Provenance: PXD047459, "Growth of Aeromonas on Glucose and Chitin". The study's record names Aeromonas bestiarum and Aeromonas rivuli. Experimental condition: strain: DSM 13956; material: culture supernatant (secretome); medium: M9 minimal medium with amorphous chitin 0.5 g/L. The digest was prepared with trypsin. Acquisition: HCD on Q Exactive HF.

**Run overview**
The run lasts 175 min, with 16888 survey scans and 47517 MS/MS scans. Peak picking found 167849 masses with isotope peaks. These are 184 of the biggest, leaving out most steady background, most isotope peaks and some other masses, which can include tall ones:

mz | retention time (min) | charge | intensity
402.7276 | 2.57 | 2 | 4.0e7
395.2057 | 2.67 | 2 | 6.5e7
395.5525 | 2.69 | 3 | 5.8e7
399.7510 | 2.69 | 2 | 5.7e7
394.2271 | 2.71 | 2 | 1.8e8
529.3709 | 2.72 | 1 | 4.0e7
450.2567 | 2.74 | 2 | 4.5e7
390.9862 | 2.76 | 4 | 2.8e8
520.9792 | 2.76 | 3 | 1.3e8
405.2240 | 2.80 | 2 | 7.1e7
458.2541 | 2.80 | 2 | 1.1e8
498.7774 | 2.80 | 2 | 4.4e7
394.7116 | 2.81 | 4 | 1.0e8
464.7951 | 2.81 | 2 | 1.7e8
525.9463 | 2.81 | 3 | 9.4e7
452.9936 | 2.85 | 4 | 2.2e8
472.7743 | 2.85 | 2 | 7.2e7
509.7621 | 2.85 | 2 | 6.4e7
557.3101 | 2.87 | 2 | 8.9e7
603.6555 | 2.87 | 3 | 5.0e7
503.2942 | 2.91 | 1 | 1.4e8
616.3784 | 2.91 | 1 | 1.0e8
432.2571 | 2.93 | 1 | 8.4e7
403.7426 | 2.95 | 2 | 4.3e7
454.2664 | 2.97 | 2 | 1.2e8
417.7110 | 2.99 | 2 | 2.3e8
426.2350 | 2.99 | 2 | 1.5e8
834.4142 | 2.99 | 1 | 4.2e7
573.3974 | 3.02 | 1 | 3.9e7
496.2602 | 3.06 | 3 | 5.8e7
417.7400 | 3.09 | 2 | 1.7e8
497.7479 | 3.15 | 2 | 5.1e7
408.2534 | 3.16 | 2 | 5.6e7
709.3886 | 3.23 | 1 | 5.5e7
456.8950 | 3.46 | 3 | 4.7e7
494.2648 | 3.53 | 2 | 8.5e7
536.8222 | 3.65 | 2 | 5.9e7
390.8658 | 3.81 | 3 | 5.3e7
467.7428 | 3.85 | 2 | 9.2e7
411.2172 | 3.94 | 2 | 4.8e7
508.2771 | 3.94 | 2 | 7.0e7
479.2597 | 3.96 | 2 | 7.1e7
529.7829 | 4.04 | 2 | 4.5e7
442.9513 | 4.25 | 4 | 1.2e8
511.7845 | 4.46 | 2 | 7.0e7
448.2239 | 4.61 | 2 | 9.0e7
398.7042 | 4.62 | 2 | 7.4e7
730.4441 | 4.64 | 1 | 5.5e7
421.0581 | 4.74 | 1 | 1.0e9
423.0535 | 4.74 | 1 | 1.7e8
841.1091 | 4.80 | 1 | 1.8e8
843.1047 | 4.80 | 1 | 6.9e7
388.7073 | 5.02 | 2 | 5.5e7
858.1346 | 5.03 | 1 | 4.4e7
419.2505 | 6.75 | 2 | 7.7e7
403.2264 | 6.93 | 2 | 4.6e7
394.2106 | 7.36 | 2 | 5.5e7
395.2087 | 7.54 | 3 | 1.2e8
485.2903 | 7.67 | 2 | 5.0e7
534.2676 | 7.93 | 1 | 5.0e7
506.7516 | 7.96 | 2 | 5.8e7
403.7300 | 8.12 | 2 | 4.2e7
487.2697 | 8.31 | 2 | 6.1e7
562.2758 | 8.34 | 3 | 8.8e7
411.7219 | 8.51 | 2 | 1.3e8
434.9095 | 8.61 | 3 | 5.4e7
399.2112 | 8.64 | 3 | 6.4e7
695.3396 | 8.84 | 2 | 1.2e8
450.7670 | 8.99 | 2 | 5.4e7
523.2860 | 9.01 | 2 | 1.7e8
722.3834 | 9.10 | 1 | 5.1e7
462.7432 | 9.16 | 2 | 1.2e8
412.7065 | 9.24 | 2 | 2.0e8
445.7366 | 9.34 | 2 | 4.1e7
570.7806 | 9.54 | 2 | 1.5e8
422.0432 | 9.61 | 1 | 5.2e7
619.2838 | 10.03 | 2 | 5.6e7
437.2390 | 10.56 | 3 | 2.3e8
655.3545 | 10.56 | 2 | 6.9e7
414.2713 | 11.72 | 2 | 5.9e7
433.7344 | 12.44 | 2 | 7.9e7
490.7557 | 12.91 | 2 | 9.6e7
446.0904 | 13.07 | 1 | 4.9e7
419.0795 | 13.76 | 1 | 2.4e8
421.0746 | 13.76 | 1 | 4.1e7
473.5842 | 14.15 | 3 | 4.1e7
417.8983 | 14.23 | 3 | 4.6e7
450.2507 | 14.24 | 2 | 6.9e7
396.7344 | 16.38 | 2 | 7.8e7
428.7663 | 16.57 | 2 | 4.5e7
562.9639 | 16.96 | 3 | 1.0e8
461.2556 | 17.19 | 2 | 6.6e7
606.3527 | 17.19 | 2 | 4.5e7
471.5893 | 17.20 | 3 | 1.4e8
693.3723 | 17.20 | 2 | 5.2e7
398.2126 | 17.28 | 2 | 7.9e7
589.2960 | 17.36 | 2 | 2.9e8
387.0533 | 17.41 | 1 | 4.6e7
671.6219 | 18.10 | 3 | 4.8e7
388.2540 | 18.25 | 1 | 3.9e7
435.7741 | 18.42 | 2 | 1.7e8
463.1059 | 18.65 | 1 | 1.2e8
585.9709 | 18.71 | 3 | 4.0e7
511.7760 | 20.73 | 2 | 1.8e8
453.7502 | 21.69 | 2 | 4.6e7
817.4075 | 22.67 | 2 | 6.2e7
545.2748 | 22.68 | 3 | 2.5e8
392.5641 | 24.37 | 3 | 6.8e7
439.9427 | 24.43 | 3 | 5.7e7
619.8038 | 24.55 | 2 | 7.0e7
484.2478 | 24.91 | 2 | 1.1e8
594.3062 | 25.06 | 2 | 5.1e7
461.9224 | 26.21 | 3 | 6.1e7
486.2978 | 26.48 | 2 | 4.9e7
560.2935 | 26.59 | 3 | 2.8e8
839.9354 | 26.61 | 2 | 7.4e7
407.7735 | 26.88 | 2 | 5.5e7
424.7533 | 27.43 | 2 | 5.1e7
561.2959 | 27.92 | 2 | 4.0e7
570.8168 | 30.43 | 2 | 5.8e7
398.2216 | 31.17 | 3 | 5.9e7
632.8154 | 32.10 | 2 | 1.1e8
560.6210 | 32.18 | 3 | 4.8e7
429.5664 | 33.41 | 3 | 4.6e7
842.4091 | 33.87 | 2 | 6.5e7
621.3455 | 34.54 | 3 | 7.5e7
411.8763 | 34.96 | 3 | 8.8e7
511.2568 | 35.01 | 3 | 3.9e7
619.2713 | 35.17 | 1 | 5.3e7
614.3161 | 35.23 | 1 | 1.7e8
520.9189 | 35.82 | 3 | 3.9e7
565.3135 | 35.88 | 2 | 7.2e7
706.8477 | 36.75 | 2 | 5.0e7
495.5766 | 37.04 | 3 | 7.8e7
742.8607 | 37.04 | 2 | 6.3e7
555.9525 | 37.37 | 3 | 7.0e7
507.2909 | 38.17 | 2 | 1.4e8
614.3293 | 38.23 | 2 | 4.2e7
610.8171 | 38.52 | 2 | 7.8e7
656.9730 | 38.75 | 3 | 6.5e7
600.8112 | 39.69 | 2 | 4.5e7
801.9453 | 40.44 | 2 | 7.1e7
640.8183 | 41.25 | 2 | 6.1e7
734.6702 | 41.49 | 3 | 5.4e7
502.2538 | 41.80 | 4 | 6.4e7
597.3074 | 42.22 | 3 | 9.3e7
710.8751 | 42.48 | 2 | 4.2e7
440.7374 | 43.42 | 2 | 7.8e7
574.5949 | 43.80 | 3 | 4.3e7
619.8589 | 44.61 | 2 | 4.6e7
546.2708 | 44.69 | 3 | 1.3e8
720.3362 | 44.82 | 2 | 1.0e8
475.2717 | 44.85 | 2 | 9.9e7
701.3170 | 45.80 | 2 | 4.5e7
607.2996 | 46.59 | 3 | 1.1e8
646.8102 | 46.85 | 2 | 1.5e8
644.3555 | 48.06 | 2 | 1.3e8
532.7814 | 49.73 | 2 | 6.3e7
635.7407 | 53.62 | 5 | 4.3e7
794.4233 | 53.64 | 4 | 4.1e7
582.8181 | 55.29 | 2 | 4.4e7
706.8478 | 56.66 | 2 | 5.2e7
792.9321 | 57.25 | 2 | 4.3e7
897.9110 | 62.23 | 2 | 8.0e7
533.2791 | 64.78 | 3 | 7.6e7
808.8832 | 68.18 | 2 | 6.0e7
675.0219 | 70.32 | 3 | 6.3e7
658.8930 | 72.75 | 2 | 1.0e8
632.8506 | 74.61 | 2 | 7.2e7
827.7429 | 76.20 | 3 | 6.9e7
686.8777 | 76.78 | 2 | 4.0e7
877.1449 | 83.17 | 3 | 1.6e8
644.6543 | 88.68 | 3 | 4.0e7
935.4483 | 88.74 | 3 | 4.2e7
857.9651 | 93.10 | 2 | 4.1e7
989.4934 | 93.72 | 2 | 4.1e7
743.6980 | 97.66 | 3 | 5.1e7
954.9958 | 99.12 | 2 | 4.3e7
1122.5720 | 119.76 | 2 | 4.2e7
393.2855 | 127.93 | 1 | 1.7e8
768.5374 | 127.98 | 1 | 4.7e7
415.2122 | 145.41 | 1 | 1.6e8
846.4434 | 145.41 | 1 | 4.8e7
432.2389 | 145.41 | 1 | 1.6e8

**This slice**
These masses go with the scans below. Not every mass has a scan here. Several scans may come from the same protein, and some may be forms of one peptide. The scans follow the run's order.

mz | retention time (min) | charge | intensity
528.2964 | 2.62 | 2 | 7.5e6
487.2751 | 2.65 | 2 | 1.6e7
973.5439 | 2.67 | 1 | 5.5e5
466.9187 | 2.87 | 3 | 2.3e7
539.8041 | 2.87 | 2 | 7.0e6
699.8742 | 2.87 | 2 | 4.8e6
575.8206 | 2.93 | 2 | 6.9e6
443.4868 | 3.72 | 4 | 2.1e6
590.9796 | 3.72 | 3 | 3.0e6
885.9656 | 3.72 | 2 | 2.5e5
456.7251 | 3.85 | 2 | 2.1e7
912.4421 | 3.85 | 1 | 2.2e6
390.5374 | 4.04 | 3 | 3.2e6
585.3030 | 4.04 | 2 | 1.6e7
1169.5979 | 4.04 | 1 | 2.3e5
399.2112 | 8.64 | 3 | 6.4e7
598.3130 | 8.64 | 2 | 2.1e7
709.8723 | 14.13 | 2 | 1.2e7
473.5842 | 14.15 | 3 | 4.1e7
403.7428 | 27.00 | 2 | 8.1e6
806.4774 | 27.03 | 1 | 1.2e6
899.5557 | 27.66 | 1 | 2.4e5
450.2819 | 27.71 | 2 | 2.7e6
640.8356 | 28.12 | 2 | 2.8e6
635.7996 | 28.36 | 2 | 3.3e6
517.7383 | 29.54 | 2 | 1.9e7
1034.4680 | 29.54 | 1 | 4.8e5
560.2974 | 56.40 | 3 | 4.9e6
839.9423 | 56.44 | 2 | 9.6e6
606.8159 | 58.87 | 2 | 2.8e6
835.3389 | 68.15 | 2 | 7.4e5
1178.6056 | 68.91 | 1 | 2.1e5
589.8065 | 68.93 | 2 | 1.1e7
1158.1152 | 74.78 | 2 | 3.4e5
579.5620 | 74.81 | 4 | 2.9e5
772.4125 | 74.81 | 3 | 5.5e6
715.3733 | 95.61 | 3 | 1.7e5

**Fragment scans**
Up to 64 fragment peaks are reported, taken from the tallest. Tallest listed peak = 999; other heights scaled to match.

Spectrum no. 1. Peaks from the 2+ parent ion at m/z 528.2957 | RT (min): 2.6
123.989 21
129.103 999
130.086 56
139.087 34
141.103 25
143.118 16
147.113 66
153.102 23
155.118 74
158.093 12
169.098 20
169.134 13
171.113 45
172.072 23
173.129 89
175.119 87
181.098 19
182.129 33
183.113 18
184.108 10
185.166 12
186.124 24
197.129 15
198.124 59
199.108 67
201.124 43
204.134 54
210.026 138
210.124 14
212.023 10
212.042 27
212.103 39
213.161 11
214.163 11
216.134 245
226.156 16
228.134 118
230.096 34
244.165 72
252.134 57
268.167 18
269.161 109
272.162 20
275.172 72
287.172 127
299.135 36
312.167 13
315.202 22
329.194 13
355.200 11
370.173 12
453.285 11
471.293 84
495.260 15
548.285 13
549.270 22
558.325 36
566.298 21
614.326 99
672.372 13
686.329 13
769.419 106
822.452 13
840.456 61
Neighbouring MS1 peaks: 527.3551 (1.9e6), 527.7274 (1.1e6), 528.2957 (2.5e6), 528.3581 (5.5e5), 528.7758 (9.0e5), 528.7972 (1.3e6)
Best candidate: SKAPNSPVAGK, probability 99%
Peaks accounted for: 129.103 = y1-H2O; 130.086 = y1-NH3; 147.113 = y1; 186.124 = y2-H2O; 198.124 = b2-H2O; 199.108 = b2-NH3; 204.134 = y2; 216.134 = b2; 228.134 = int(VAG); 268.167 = int(PVA); 269.161 = b3-H2O; 275.172 = y3; 287.172 = b3; 299.135 = int(PNS); 355.200 = int(SPVA); 370.173 = int(APNS); 471.293 = y5; 495.260 = int(PNSPV); 558.325 = y6; 566.298 = int(PNSPVA); 672.372 = y7; 769.419 = y8; 822.452 = y9-H2O; 840.456 = y9

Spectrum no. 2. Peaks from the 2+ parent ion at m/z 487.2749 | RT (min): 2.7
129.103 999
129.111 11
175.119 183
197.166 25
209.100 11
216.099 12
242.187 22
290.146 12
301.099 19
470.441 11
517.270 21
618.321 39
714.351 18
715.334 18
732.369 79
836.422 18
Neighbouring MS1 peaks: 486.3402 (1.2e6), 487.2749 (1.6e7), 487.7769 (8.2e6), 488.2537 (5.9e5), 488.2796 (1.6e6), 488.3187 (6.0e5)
Best candidate: IKNTLNDR, probability 99%
Peaks accounted for: 175.119 = y1; 242.187 = b2; 290.146 = y2; 517.270 = y4; 618.321 = y5; 714.351 = y6-H2O; 715.334 = y6-NH3; 732.369 = y6

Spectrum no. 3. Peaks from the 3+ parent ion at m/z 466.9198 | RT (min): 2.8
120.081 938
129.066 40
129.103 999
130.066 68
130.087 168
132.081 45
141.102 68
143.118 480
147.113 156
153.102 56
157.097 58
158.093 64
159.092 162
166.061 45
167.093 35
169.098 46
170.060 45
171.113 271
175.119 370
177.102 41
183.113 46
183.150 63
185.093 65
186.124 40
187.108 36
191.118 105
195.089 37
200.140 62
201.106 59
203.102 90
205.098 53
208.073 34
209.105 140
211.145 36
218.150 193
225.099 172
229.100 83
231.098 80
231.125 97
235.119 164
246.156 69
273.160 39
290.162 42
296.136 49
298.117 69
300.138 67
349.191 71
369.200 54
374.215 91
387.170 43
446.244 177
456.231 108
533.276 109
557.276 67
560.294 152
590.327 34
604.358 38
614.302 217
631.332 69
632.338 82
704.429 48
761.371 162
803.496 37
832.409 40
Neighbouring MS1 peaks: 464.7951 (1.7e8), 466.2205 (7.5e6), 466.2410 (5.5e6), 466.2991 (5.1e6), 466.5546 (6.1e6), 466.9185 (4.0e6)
Best candidate: TKHAVTEVSPMAK, probability 90%
Peaks accounted for: 129.103 = y1-H2O; 130.087 = y1-NH3; 147.113 = y1; 200.140 = y2-H2O; 218.150 = y2; 349.191 = y3; 446.244 = y4; 533.276 = y5; 632.338 = y6

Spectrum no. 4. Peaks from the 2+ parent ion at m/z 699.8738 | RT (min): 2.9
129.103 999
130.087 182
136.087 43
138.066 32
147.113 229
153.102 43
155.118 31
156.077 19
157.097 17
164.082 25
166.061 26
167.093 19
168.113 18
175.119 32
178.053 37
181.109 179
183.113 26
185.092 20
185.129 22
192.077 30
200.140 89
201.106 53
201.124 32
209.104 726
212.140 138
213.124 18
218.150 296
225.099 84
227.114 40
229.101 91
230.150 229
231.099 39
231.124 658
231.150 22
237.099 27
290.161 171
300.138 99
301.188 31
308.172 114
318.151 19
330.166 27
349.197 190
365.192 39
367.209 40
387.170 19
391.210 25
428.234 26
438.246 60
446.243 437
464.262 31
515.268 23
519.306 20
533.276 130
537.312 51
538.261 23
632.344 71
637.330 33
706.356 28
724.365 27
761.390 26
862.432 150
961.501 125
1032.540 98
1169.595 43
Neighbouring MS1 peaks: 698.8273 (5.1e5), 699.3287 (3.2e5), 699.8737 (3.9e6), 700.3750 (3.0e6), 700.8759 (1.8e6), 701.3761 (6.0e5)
The same neutral mass as scan 3, in a different charge state and at about the same time. Recurring here: that scan's y1, y2, y4, y5 and y6.
Best candidate: TKHAVTEVSPMAK, probability 99%
Peaks accounted for: 129.103 = y1-H2O; 130.087 = y1-NH3; 147.113 = y1; 200.140 = y2-H2O; 201.124 = y2-NH3; 212.140 = b2-H2O; 213.124 = b2-NH3; 218.150 = y2; 230.150 = b2; 300.138 = int(PMA); 308.172 = int(HAV); 330.166 = int(VTE); 367.209 = b3; 387.170 = int(SPMA); 428.234 = y4-H2O; 438.246 = b4; 446.243 = y4; 515.268 = y5-H2O; 519.306 = b5-H2O; 533.276 = y5; 537.312 = b5; 632.344 = y6; 761.390 = y7; 862.432 = y8; 961.501 = y9; 1032.540 = y10; 1169.595 = y11

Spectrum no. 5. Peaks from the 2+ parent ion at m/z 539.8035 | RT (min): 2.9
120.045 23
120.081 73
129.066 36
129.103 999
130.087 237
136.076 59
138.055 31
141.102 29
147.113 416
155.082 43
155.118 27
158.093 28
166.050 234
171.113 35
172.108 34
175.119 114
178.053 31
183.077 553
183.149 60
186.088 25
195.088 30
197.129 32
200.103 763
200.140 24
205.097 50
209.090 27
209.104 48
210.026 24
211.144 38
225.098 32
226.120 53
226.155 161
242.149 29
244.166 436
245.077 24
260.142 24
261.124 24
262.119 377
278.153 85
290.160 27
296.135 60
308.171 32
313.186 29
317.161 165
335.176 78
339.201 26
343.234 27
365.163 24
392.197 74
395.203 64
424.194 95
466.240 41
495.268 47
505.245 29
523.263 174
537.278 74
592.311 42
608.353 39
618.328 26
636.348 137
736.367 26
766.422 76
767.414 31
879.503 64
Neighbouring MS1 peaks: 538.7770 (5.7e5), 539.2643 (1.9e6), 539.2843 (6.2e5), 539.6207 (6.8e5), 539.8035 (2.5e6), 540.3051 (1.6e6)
Best candidate: AQLGASHAVPK, probability 98%
Peaks accounted for: 129.103 = y1-H2O; 130.087 = y1-NH3; 147.113 = y1; 172.108 = a2; 183.077 = b2-NH3; 200.103 = b2; 226.155 = y2-H2O; 242.149 = int(LGA); 244.166 = y2; 296.135 = int(ASH); 308.171 = int(HAV); 313.186 = b3; 343.234 = y3; 395.203 = int(SHAV); 736.367 = b8; 766.422 = y8; 879.503 = y9

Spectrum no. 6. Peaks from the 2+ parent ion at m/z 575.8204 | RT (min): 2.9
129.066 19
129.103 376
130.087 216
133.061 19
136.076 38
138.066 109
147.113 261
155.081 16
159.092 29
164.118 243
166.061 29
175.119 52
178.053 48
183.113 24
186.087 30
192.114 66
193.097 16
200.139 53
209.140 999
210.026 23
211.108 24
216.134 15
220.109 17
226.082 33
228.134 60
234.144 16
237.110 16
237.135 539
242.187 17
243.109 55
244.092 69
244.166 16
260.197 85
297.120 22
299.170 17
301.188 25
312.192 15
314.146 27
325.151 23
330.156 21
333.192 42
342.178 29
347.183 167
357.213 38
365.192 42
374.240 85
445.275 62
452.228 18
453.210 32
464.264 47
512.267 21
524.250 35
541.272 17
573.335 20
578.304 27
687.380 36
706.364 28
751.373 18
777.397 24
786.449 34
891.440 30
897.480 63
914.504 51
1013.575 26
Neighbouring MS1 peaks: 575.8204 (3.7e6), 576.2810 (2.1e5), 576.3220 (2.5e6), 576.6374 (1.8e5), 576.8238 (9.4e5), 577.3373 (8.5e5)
Best candidate: HVQVNQANLK, probability 99%
Peaks accounted for: 129.103 = y1-H2O; 130.087 = y1-NH3; 147.113 = y1; 186.087 = int(AN); 200.139 = int(VQ-CO); 209.140 = a2; 228.134 = int(VQ); 237.135 = b2; 242.187 = y2-H2O; 243.109 = int(NQ); 260.197 = y2; 299.170 = int(ANL); 314.146 = int(NQA); 342.178 = int(QVN); 347.183 = b3-H2O; 357.213 = y3-NH3; 365.192 = b3; 374.240 = y3; 445.275 = y4; 464.264 = b4; 573.335 = y5; 578.304 = b5; 687.380 = y6; 706.364 = b6; 777.397 = b7; 786.449 = y7; 891.440 = b8; 897.480 = y8-NH3; 914.504 = y8; 1013.575 = y9

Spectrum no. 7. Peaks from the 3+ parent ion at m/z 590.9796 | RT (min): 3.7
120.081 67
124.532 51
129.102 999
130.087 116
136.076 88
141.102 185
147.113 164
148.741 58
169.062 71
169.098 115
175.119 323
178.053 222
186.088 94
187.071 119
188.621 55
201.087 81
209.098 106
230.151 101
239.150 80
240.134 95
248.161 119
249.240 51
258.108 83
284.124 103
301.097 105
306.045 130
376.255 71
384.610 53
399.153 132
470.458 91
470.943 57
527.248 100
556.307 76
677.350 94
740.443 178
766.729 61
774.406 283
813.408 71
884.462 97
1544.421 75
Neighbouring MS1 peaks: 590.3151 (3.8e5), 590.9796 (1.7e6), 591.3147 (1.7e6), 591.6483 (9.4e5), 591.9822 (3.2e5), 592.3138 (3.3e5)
Best candidate: KQVAEAGEALPADDKTK, probability 99%
Peaks accounted for: 120.081 = b2-H2O++; 129.102 = y1-H2O; 130.087 = y1-NH3; 147.113 = y1; 230.151 = y2-H2O; 239.150 = b2-H2O; 240.134 = b2-NH3; 248.161 = y2; 258.108 = int(EAG); 284.124 = int(PAD); 376.255 = y3; 399.153 = int(PADD); 527.248 = int(PADDK); 556.307 = b5; 677.350 = y6; 774.406 = y7; 813.408 = b8; 884.462 = b9

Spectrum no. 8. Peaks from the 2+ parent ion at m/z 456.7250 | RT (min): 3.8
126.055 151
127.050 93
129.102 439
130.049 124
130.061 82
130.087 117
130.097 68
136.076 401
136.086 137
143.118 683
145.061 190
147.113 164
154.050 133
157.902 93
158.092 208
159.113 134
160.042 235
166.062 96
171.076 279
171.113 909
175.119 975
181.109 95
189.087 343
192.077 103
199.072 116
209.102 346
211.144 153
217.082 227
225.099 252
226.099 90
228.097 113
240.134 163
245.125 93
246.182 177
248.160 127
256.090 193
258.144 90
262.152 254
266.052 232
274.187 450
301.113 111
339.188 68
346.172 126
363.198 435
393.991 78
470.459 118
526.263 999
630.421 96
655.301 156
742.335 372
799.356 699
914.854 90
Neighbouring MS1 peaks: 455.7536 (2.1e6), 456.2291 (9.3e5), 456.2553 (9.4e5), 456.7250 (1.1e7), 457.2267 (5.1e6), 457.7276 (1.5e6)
Best candidate: LGSEYTSR, probability 98%
Peaks accounted for: 127.050 = int(GS-H2O); 136.076 = imm Y; 143.118 = a2; 145.061 = int(GS); 158.092 = y1-NH3; 171.076 = int(TS-H2O); 171.113 = b2; 175.119 = y1; 189.087 = int(TS); 199.072 = int(SE-H2O); 217.082 = int(SE); 240.134 = b3-H2O; 245.125 = y2-NH3; 258.144 = b3; 262.152 = y2; 346.172 = y3-NH3; 363.198 = y3; 526.263 = y4; 655.301 = y5; 742.335 = y6; 799.356 = y7

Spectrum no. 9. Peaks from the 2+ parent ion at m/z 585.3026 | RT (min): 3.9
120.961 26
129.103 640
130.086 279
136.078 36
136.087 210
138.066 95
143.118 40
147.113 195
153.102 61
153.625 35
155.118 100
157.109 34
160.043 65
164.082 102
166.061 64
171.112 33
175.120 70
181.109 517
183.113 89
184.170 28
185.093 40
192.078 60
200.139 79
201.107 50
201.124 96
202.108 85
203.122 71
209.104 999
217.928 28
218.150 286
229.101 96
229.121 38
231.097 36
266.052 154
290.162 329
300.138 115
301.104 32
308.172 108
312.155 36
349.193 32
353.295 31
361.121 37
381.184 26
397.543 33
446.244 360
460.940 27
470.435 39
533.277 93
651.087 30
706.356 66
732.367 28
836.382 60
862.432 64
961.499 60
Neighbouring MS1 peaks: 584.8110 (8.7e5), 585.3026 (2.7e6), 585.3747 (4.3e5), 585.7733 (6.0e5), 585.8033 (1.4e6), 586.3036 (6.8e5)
Against scan 4, this peptide measures about 229.14 Da lighter. The peaks in common include that scan's y1, y2, y4, y5, y8 and y9. Shifted by that mass: that scan's b4 to 209.104 (b2 here), b5 to 308.172 (b3 here).
Best candidate: HAVTEVSPMAK, probability 99%
Peaks accounted for: 129.103 = y1-H2O; 130.086 = y1-NH3; 143.118 = int(AV-CO); 147.113 = y1; 171.112 = int(AV); 181.109 = a2; 185.093 = int(SP); 200.139 = y2-H2O; 201.107 = int(PM-CO); 201.124 = y2-NH3; 209.104 = b2; 218.150 = y2; 229.101 = int(PM); 229.121 = int(EV); 231.097 = int(TE); 290.162 = b3-H2O; 300.138 = int(PMA); 308.172 = b3; 349.193 = y3; 446.244 = y4; 533.277 = y5; 706.356 = b7-H2O; 862.432 = y8; 961.499 = y9

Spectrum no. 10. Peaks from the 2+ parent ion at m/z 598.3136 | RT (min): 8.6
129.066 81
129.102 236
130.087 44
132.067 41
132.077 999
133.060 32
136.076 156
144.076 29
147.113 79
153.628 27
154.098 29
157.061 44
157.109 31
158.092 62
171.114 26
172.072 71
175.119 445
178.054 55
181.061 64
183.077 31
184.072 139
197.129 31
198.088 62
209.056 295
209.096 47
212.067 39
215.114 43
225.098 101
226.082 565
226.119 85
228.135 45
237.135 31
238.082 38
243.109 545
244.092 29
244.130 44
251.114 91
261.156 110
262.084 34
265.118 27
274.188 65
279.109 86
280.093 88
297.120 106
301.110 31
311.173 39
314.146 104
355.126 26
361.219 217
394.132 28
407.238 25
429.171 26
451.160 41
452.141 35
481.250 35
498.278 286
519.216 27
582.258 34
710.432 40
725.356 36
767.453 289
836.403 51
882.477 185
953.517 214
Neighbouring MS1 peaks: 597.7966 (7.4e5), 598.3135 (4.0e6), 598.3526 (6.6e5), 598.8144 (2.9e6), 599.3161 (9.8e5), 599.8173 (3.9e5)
Best candidate: NQADGLVHSVR, probability 99%
Peaks accounted for: 157.109 = y1-H2O; 158.092 = y1-NH3; 171.114 = int(GL); 175.119 = y1; 215.114 = a2; 225.098 = b2-H2O; 226.082 = b2-NH3; 237.135 = int(VH); 243.109 = b2; 244.092 = int(ADG); 274.188 = y2; 297.120 = b3-NH3; 314.146 = b3; 361.219 = y3; 407.238 = int(GLVH); 429.171 = b4; 481.250 = y4-NH3; 498.278 = y4; 710.432 = y6; 767.453 = y7; 882.477 = y8; 953.517 = y9

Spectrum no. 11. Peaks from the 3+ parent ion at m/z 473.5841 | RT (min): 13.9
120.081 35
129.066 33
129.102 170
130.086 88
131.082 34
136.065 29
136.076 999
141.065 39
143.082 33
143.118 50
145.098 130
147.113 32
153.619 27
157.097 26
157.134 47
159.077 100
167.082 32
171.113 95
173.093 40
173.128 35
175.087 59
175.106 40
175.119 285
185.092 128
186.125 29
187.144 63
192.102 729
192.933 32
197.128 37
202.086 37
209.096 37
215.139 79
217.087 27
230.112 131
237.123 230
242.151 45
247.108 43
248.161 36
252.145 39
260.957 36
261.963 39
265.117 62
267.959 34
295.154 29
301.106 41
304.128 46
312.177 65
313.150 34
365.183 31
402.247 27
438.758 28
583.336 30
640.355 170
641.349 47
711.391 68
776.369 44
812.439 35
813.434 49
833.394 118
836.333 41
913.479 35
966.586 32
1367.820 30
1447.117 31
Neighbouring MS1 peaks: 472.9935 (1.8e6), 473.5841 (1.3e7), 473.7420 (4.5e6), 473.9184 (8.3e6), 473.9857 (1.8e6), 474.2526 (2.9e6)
Best candidate: YTGAITTAGGTIHR, probability 99%
Peaks accounted for: 136.076 = imm Y; 175.119 = y1; 230.112 = int(TGA); 237.123 = a2; 242.151 = int(GAI); 247.108 = b2-H2O; 265.117 = b2; 295.154 = y2-NH3; 304.128 = b3-H2O; 312.177 = y2; 583.336 = y5; 640.355 = y6; 711.391 = y7; 812.439 = y8; 913.479 = y9

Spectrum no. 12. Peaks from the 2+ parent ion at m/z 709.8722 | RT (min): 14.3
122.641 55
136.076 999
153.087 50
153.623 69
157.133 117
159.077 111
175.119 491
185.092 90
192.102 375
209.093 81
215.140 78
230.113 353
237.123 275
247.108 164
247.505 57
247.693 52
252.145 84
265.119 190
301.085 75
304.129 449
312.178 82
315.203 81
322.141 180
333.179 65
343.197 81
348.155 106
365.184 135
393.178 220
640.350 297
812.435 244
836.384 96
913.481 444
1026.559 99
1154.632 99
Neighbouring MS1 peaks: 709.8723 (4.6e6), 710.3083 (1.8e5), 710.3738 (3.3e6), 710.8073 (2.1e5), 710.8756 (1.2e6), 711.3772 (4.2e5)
The same neutral mass as scan 11, at another charge and at about the same time. Shared peaks include that scan's b2, y1, y2, y6, y8 and y9.
Best candidate: YTGAITTAGGTIHR, probability 99%
Peaks accounted for: 136.076 = imm Y; 159.077 = int(TG); 175.119 = y1; 215.140 = int(IT); 230.113 = int(TGA); 237.123 = a2; 247.108 = b2-H2O; 265.119 = b2; 304.129 = b3-H2O; 312.178 = y2; 322.141 = b3; 343.197 = int(TGAI); 365.184 = a4; 393.178 = b4; 640.350 = y6; 812.435 = y8; 913.481 = y9; 1026.559 = y10; 1154.632 = y12

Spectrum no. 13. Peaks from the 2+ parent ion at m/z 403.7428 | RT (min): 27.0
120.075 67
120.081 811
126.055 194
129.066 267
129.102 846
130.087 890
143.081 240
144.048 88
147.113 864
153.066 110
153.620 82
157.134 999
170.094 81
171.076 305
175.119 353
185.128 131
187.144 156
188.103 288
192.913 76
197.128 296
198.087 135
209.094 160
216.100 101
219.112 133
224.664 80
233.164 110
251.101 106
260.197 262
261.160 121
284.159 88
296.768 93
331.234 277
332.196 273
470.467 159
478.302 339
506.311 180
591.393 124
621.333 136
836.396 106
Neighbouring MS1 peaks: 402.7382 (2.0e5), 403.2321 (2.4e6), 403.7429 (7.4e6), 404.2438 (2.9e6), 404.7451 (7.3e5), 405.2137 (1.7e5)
Best candidate: NTLFAIK, probability 99%
Peaks accounted for: 120.081 = imm F; 129.102 = y1-H2O; 130.087 = y1-NH3; 147.113 = y1; 157.134 = int(AI-CO); 185.128 = int(AI); 188.103 = a2; 198.087 = b2-H2O; 216.100 = b2; 219.112 = int(FA); 233.164 = int(LF-CO); 260.197 = y2; 261.160 = int(LF); 331.234 = y3; 332.196 = int(LFA); 478.302 = y4; 591.393 = y5

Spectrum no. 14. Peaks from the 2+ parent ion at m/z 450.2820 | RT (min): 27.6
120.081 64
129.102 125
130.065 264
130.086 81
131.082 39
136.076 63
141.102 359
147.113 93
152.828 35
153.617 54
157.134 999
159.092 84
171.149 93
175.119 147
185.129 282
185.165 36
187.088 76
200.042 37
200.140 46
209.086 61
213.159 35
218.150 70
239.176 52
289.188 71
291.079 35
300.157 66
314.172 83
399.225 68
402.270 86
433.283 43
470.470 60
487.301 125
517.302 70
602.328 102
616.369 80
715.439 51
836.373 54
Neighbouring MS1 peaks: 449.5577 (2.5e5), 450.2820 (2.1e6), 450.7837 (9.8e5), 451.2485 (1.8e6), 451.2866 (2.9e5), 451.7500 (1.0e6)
Best candidate: ALVVDLAAK, probability 99%
Peaks accounted for: 129.102 = y1-H2O; 130.086 = y1-NH3; 147.113 = y1; 157.134 = a2; 185.129 = b2; 185.165 = int(LV-CO); 200.140 = y2-H2O; 213.159 = int(LV); 218.150 = y2; 289.188 = y3; 300.157 = int(DLA); 314.172 = int(VVD); 399.225 = int(VDLA); 402.270 = y4; 517.302 = y5; 616.369 = y6; 715.439 = y7

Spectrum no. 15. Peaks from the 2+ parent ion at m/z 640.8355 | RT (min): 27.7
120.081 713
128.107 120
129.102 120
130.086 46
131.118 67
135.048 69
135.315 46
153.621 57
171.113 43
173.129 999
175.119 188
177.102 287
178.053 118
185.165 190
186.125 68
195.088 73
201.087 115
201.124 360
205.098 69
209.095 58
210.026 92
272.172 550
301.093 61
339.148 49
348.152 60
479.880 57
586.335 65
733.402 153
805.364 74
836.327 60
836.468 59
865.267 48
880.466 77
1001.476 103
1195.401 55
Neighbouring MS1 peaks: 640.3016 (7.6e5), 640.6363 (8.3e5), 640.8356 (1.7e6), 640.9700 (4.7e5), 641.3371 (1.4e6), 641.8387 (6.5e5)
Best candidate: TVAEFFGKEPR, probability 99%
Peaks accounted for: 120.081 = imm F; 171.113 = int(VA); 173.129 = a2; 175.119 = y1; 177.102 = int(FG-CO); 186.125 = int(GK); 201.087 = int(AE); 201.124 = b2; 205.098 = int(FG); 272.172 = y2; 586.335 = y5; 733.402 = y6; 880.466 = b8

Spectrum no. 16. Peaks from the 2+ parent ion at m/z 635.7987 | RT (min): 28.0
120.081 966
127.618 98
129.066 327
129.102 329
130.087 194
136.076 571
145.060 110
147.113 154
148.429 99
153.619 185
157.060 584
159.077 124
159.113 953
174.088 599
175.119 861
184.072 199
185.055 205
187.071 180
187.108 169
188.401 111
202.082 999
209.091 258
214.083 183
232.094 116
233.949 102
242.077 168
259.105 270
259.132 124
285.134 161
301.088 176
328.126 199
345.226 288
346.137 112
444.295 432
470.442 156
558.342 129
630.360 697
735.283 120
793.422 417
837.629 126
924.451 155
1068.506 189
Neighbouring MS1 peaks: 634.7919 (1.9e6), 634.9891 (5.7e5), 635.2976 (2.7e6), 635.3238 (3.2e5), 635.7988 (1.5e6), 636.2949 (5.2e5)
Best candidate: NSGSMYGEVGLR isolated at M+1, probability 99%
Peaks accounted for: 136.076 = imm Y; 145.060 = int(SG); 159.077 = int(GE-CO); 174.088 = a2; 175.119 = y1; 184.072 = b2-H2O; 185.055 = b2-NH3; 187.071 = int(GE); 202.082 = b2; 214.083 = int(SGS-H2O); 232.094 = int(SGS); 242.077 = b3-NH3; 259.105 = b3; 328.126 = b4-H2O; 345.226 = y3; 346.137 = b4; 444.295 = y4; 630.360 = y6; 793.422 = y7; 924.451 = y8; 1068.506 = y10

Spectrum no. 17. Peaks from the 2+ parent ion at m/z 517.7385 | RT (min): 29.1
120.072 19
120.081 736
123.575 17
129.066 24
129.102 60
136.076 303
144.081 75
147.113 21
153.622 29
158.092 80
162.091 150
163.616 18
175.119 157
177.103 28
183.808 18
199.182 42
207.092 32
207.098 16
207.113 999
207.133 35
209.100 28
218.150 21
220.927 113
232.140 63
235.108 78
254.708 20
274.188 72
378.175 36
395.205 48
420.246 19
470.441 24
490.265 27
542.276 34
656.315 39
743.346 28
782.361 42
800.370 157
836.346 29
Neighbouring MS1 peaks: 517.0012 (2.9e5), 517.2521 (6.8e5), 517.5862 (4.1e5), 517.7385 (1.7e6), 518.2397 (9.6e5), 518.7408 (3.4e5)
Best candidate: SFGSNFYGR, probability 99%
Peaks accounted for: 120.081 = imm F; 136.076 = imm Y; 158.092 = y1-NH3; 175.119 = y1; 207.113 = a2; 232.140 = y2; 235.108 = b2; 378.175 = y3-NH3; 395.205 = y3; 542.276 = y4; 656.315 = y5; 743.346 = y6; 782.361 = y7-H2O; 800.370 = y7

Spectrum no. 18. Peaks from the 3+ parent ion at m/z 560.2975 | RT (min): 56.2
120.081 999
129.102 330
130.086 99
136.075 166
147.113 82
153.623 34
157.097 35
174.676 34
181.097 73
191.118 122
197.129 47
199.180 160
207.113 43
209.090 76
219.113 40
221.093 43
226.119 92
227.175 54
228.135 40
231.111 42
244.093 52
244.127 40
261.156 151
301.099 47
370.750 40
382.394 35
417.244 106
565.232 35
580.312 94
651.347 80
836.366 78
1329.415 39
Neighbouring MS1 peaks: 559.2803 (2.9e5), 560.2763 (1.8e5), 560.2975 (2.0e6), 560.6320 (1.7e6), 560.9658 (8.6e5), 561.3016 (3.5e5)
Best candidate: IINEPTAAAFAYGVNK, probability 90%
Peaks accounted for: 120.081 = imm F; 129.102 = y1-H2O; 130.086 = y1-NH3; 136.075 = imm Y; 147.113 = y1; 157.097 = int(GV); 191.118 = int(AF-CO); 199.180 = a2; 219.113 = int(AF); 221.093 = int(YG); 227.175 = b2; 228.135 = int(IN); 244.093 = int(NE); 244.127 = y2-NH3; 261.156 = y2; 417.244 = y4; 580.312 = y5; 651.347 = y6

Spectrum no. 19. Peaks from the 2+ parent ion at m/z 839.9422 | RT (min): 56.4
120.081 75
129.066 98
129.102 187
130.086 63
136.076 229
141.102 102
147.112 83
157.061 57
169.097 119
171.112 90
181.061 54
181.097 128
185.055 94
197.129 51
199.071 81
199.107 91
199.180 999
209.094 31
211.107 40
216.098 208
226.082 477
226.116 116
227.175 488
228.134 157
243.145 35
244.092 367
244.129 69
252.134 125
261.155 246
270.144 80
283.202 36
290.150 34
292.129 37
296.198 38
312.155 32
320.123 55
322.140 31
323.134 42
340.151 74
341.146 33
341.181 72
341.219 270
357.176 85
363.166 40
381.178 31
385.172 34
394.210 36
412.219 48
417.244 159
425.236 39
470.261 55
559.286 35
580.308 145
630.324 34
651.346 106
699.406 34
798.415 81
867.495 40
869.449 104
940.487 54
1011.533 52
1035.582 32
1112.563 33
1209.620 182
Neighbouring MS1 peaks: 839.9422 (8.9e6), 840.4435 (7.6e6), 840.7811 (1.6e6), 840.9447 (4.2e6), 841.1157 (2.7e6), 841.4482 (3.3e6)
Same neutral mass as scan 18, in a different charge state and at about the same time. Shared peaks include scan 18's b2, y1, y2, y4, y5 and y6.
Best candidate: IINEPTAAAFAYGVNK, probability 99%
Peaks accounted for: 120.081 = imm F; 129.102 = y1-H2O; 130.086 = y1-NH3; 136.076 = imm Y; 147.112 = y1; 171.112 = int(PT-CO); 181.097 = int(PT-H2O); 199.107 = int(PT); 199.180 = a2; 216.098 = int(NE-CO); 226.082 = int(NE-H2O); 227.175 = b2; 228.134 = int(IN); 243.145 = y2-H2O; 244.092 = int(NE); 244.129 = y2-NH3; 252.134 = int(PTA-H2O); 261.155 = y2; 270.144 = int(PTA); 290.150 = int(AAF); 292.129 = int(AYG); 323.134 = int(NEP-H2O); 341.146 = int(NEP); 341.181 = int(PTAA); 341.219 = b3; 357.176 = int(INE); 412.219 = int(PTAAA); 417.244 = y4; 470.261 = b4; 559.286 = int(PTAAAF); 580.308 = y5; 651.346 = y6; 798.415 = y7; 869.449 = y8; 940.487 = y9; 1011.533 = y10; 1112.563 = y11; 1209.620 = y12

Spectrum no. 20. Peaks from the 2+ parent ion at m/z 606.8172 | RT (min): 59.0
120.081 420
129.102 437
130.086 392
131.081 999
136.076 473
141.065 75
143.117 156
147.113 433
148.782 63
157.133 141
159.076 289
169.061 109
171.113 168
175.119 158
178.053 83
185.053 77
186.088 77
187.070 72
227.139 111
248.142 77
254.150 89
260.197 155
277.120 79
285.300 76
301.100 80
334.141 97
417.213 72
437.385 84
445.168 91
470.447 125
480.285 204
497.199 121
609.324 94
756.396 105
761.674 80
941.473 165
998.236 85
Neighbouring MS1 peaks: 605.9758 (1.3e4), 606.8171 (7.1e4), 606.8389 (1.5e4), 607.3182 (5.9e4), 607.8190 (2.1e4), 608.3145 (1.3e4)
Best candidate: SAIGQFEGYIK, probability 98%
Peaks accounted for: 120.081 = imm F; 129.102 = y1-H2O; 130.086 = y1-NH3; 131.081 = a2; 136.076 = imm Y; 141.065 = b2-H2O; 143.117 = int(IG-CO); 147.113 = y1; 159.076 = b2; 169.061 = int(EG-H2O); 171.113 = int(IG); 186.088 = int(GQ); 187.070 = int(EG); 254.150 = b3-H2O; 260.197 = y2; 277.120 = int(FE); 334.141 = int(FEG); 480.285 = y4; 497.199 = int(FEGY); 609.324 = y5; 756.396 = y6; 941.473 = y8

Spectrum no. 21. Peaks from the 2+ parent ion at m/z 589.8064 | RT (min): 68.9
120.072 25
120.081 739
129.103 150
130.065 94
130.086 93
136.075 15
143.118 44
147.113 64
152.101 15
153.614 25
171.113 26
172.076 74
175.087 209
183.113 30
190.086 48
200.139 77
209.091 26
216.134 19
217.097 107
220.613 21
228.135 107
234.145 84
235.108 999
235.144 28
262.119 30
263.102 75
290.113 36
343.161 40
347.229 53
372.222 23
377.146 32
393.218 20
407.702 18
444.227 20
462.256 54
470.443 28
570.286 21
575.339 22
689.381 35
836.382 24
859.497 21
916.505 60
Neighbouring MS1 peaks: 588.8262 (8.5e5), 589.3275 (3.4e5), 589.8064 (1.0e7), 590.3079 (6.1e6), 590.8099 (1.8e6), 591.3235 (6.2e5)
Best candidate: DFGGLNLDLSK, probability 99%
Peaks accounted for: 120.081 = imm F; 129.103 = y1-H2O; 130.086 = y1-NH3; 143.118 = int(GL-CO); 147.113 = y1; 171.113 = int(GL); 200.139 = int(LN-CO); 216.134 = y2-H2O; 228.135 = int(LN); 234.145 = y2; 235.108 = a2; 262.119 = int(FGG); 263.102 = b2; 343.161 = int(NLD); 347.229 = y3; 377.146 = b4; 462.256 = y4; 575.339 = y5; 689.381 = y6; 916.505 = y9

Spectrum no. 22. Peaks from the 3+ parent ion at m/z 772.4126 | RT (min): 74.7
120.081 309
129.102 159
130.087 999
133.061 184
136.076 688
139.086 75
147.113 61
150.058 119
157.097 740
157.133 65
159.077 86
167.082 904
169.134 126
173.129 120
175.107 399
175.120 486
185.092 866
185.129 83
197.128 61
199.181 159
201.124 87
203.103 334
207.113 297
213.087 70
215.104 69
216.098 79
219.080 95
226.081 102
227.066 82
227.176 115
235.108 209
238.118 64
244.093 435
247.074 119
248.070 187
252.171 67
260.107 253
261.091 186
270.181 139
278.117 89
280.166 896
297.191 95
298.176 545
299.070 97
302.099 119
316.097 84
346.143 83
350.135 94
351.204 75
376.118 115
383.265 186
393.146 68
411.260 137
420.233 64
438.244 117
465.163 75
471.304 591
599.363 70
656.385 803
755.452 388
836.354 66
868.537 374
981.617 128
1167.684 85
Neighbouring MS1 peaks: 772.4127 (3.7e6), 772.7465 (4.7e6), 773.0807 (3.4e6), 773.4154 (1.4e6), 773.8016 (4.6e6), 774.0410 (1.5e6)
Best candidate: TTPSIIAYADDGEILVGQPAKR, probability 90%
Peaks accounted for: 136.076 = imm Y; 175.107 = a2; 175.120 = y1; 185.092 = b2-H2O; 203.103 = b2; 270.181 = int(LVG); 280.166 = int(PSI-H2O); 297.191 = int(PAK); 298.176 = int(PSI); 302.099 = int(ADD); 350.135 = int(YAD); 383.265 = int(ILVG); 411.260 = int(PSII); 465.163 = int(YADD); 471.304 = y4; 599.363 = y5; 656.385 = y6; 755.452 = y7; 868.537 = y8; 981.617 = y9; 1167.684 = y11

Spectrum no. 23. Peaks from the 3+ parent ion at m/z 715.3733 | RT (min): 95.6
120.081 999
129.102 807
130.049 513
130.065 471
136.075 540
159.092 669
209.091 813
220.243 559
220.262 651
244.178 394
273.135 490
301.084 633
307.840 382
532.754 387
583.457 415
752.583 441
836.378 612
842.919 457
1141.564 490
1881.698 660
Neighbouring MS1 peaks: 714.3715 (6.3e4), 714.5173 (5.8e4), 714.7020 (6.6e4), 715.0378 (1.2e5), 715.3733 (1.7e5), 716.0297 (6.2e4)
Best candidate: none found

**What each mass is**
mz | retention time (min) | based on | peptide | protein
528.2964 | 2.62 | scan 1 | SKAPNSPVAGK | pta
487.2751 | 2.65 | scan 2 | IKNTLNDR | clpP
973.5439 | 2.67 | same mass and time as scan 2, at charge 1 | IKNTLNDR | clpP
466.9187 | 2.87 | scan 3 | TKHAVTEVSPMAK | rpsF
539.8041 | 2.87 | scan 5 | AQLGASHAVPK | carB
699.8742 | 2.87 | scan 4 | TKHAVTEVSPMAK | rpsF
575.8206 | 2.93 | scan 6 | HVQVNQANLK | lon
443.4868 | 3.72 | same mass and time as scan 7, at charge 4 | KQVAEAGEALPADDKTK | dnaK
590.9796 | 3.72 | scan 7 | KQVAEAGEALPADDKTK | dnaK
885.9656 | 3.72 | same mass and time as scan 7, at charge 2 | KQVAEAGEALPADDKTK | dnaK
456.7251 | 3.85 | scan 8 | LGSEYTSR | Outer membrane beta-barrel protein (A0AAW7I199)
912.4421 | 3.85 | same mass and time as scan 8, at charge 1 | LGSEYTSR | Outer membrane beta-barrel protein (A0AAW7I199)
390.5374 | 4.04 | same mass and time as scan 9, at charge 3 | HAVTEVSPMAK | rpsF
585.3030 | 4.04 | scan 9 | HAVTEVSPMAK | rpsF
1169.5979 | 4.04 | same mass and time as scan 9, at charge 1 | HAVTEVSPMAK | rpsF
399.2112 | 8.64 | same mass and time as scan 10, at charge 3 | NQADGLVHSVR | dnaK
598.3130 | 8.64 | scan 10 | NQADGLVHSVR | dnaK
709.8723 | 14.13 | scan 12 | YTGAITTAGGTIHR | rpsF
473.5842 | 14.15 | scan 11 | YTGAITTAGGTIHR | rpsF
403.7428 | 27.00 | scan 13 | NTLFAIK | dnaK
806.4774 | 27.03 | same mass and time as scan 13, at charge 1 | NTLFAIK | dnaK
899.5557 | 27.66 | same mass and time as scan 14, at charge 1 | ALVVDLAAK | carB
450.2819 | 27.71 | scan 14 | ALVVDLAAK | carB
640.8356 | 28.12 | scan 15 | TVAEFFGKEPR | dnaK
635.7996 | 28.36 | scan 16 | NSGSMYGEVGLR isolated at M+1 | Outer membrane beta-barrel protein (A0AAW7I199)
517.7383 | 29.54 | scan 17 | SFGSNFYGR | Outer membrane beta-barrel protein (A0AAW7I199)
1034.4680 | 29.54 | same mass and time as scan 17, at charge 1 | SFGSNFYGR | Outer membrane beta-barrel protein (A0AAW7I199)
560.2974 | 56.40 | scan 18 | IINEPTAAAFAYGVNK | dnaK
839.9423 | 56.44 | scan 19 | IINEPTAAAFAYGVNK | dnaK
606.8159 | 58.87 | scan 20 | SAIGQFEGYIK | lon
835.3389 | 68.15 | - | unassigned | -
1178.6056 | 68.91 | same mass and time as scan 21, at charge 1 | DFGGLNLDLSK | Outer membrane beta-barrel protein (A0AAW7I199)
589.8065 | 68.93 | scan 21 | DFGGLNLDLSK | Outer membrane beta-barrel protein (A0AAW7I199)
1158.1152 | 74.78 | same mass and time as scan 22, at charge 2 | TTPSIIAYADDGEILVGQPAKR | dnaK
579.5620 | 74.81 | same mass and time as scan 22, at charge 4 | TTPSIIAYADDGEILVGQPAKR | dnaK
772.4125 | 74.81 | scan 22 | TTPSIIAYADDGEILVGQPAKR | dnaK
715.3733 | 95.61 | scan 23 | unassigned | -

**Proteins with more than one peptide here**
- Scans 3, 4, 9, 11 and 12: 3 peptides of Small ribosomal subunit protein bS6 (rpsF, A0AAP4JDK0, Aeromonas bestiarum). These scans cover residues 25-38 and 92-104 of its 129 residues.
- Scans 5 and 14: 2 peptides of Carbamoyl phosphate synthase large chain (carB, A0AAW7I623, Aeromonas bestiarum). These scans cover residues 930-940 and 954-962 of its 1074 residues.
- Scans 6 and 20: 2 peptides of Lon protease (lon, A0AAP4JAL4, Aeromonas bestiarum). These scans cover residues 133-143 and 567-576 of its 784 residues.
- Scans 7, 10, 13, 15, 18, 19 and 22: 6 peptides of Chaperone protein DnaK (dnaK, A0AAW7HVV3, Aeromonas bestiarum). These scans cover residues 35-56, 64-70, 168-183, 352-362 and 537-564 of its 641 residues.
- Scans 8, 16, 17 and 21: 4 peptides of Outer membrane beta-barrel protein (OB959_15060, A0AAW7I199, Aeromonas bestiarum). These scans cover residues 51-78 and 135-146 of its 209 residues.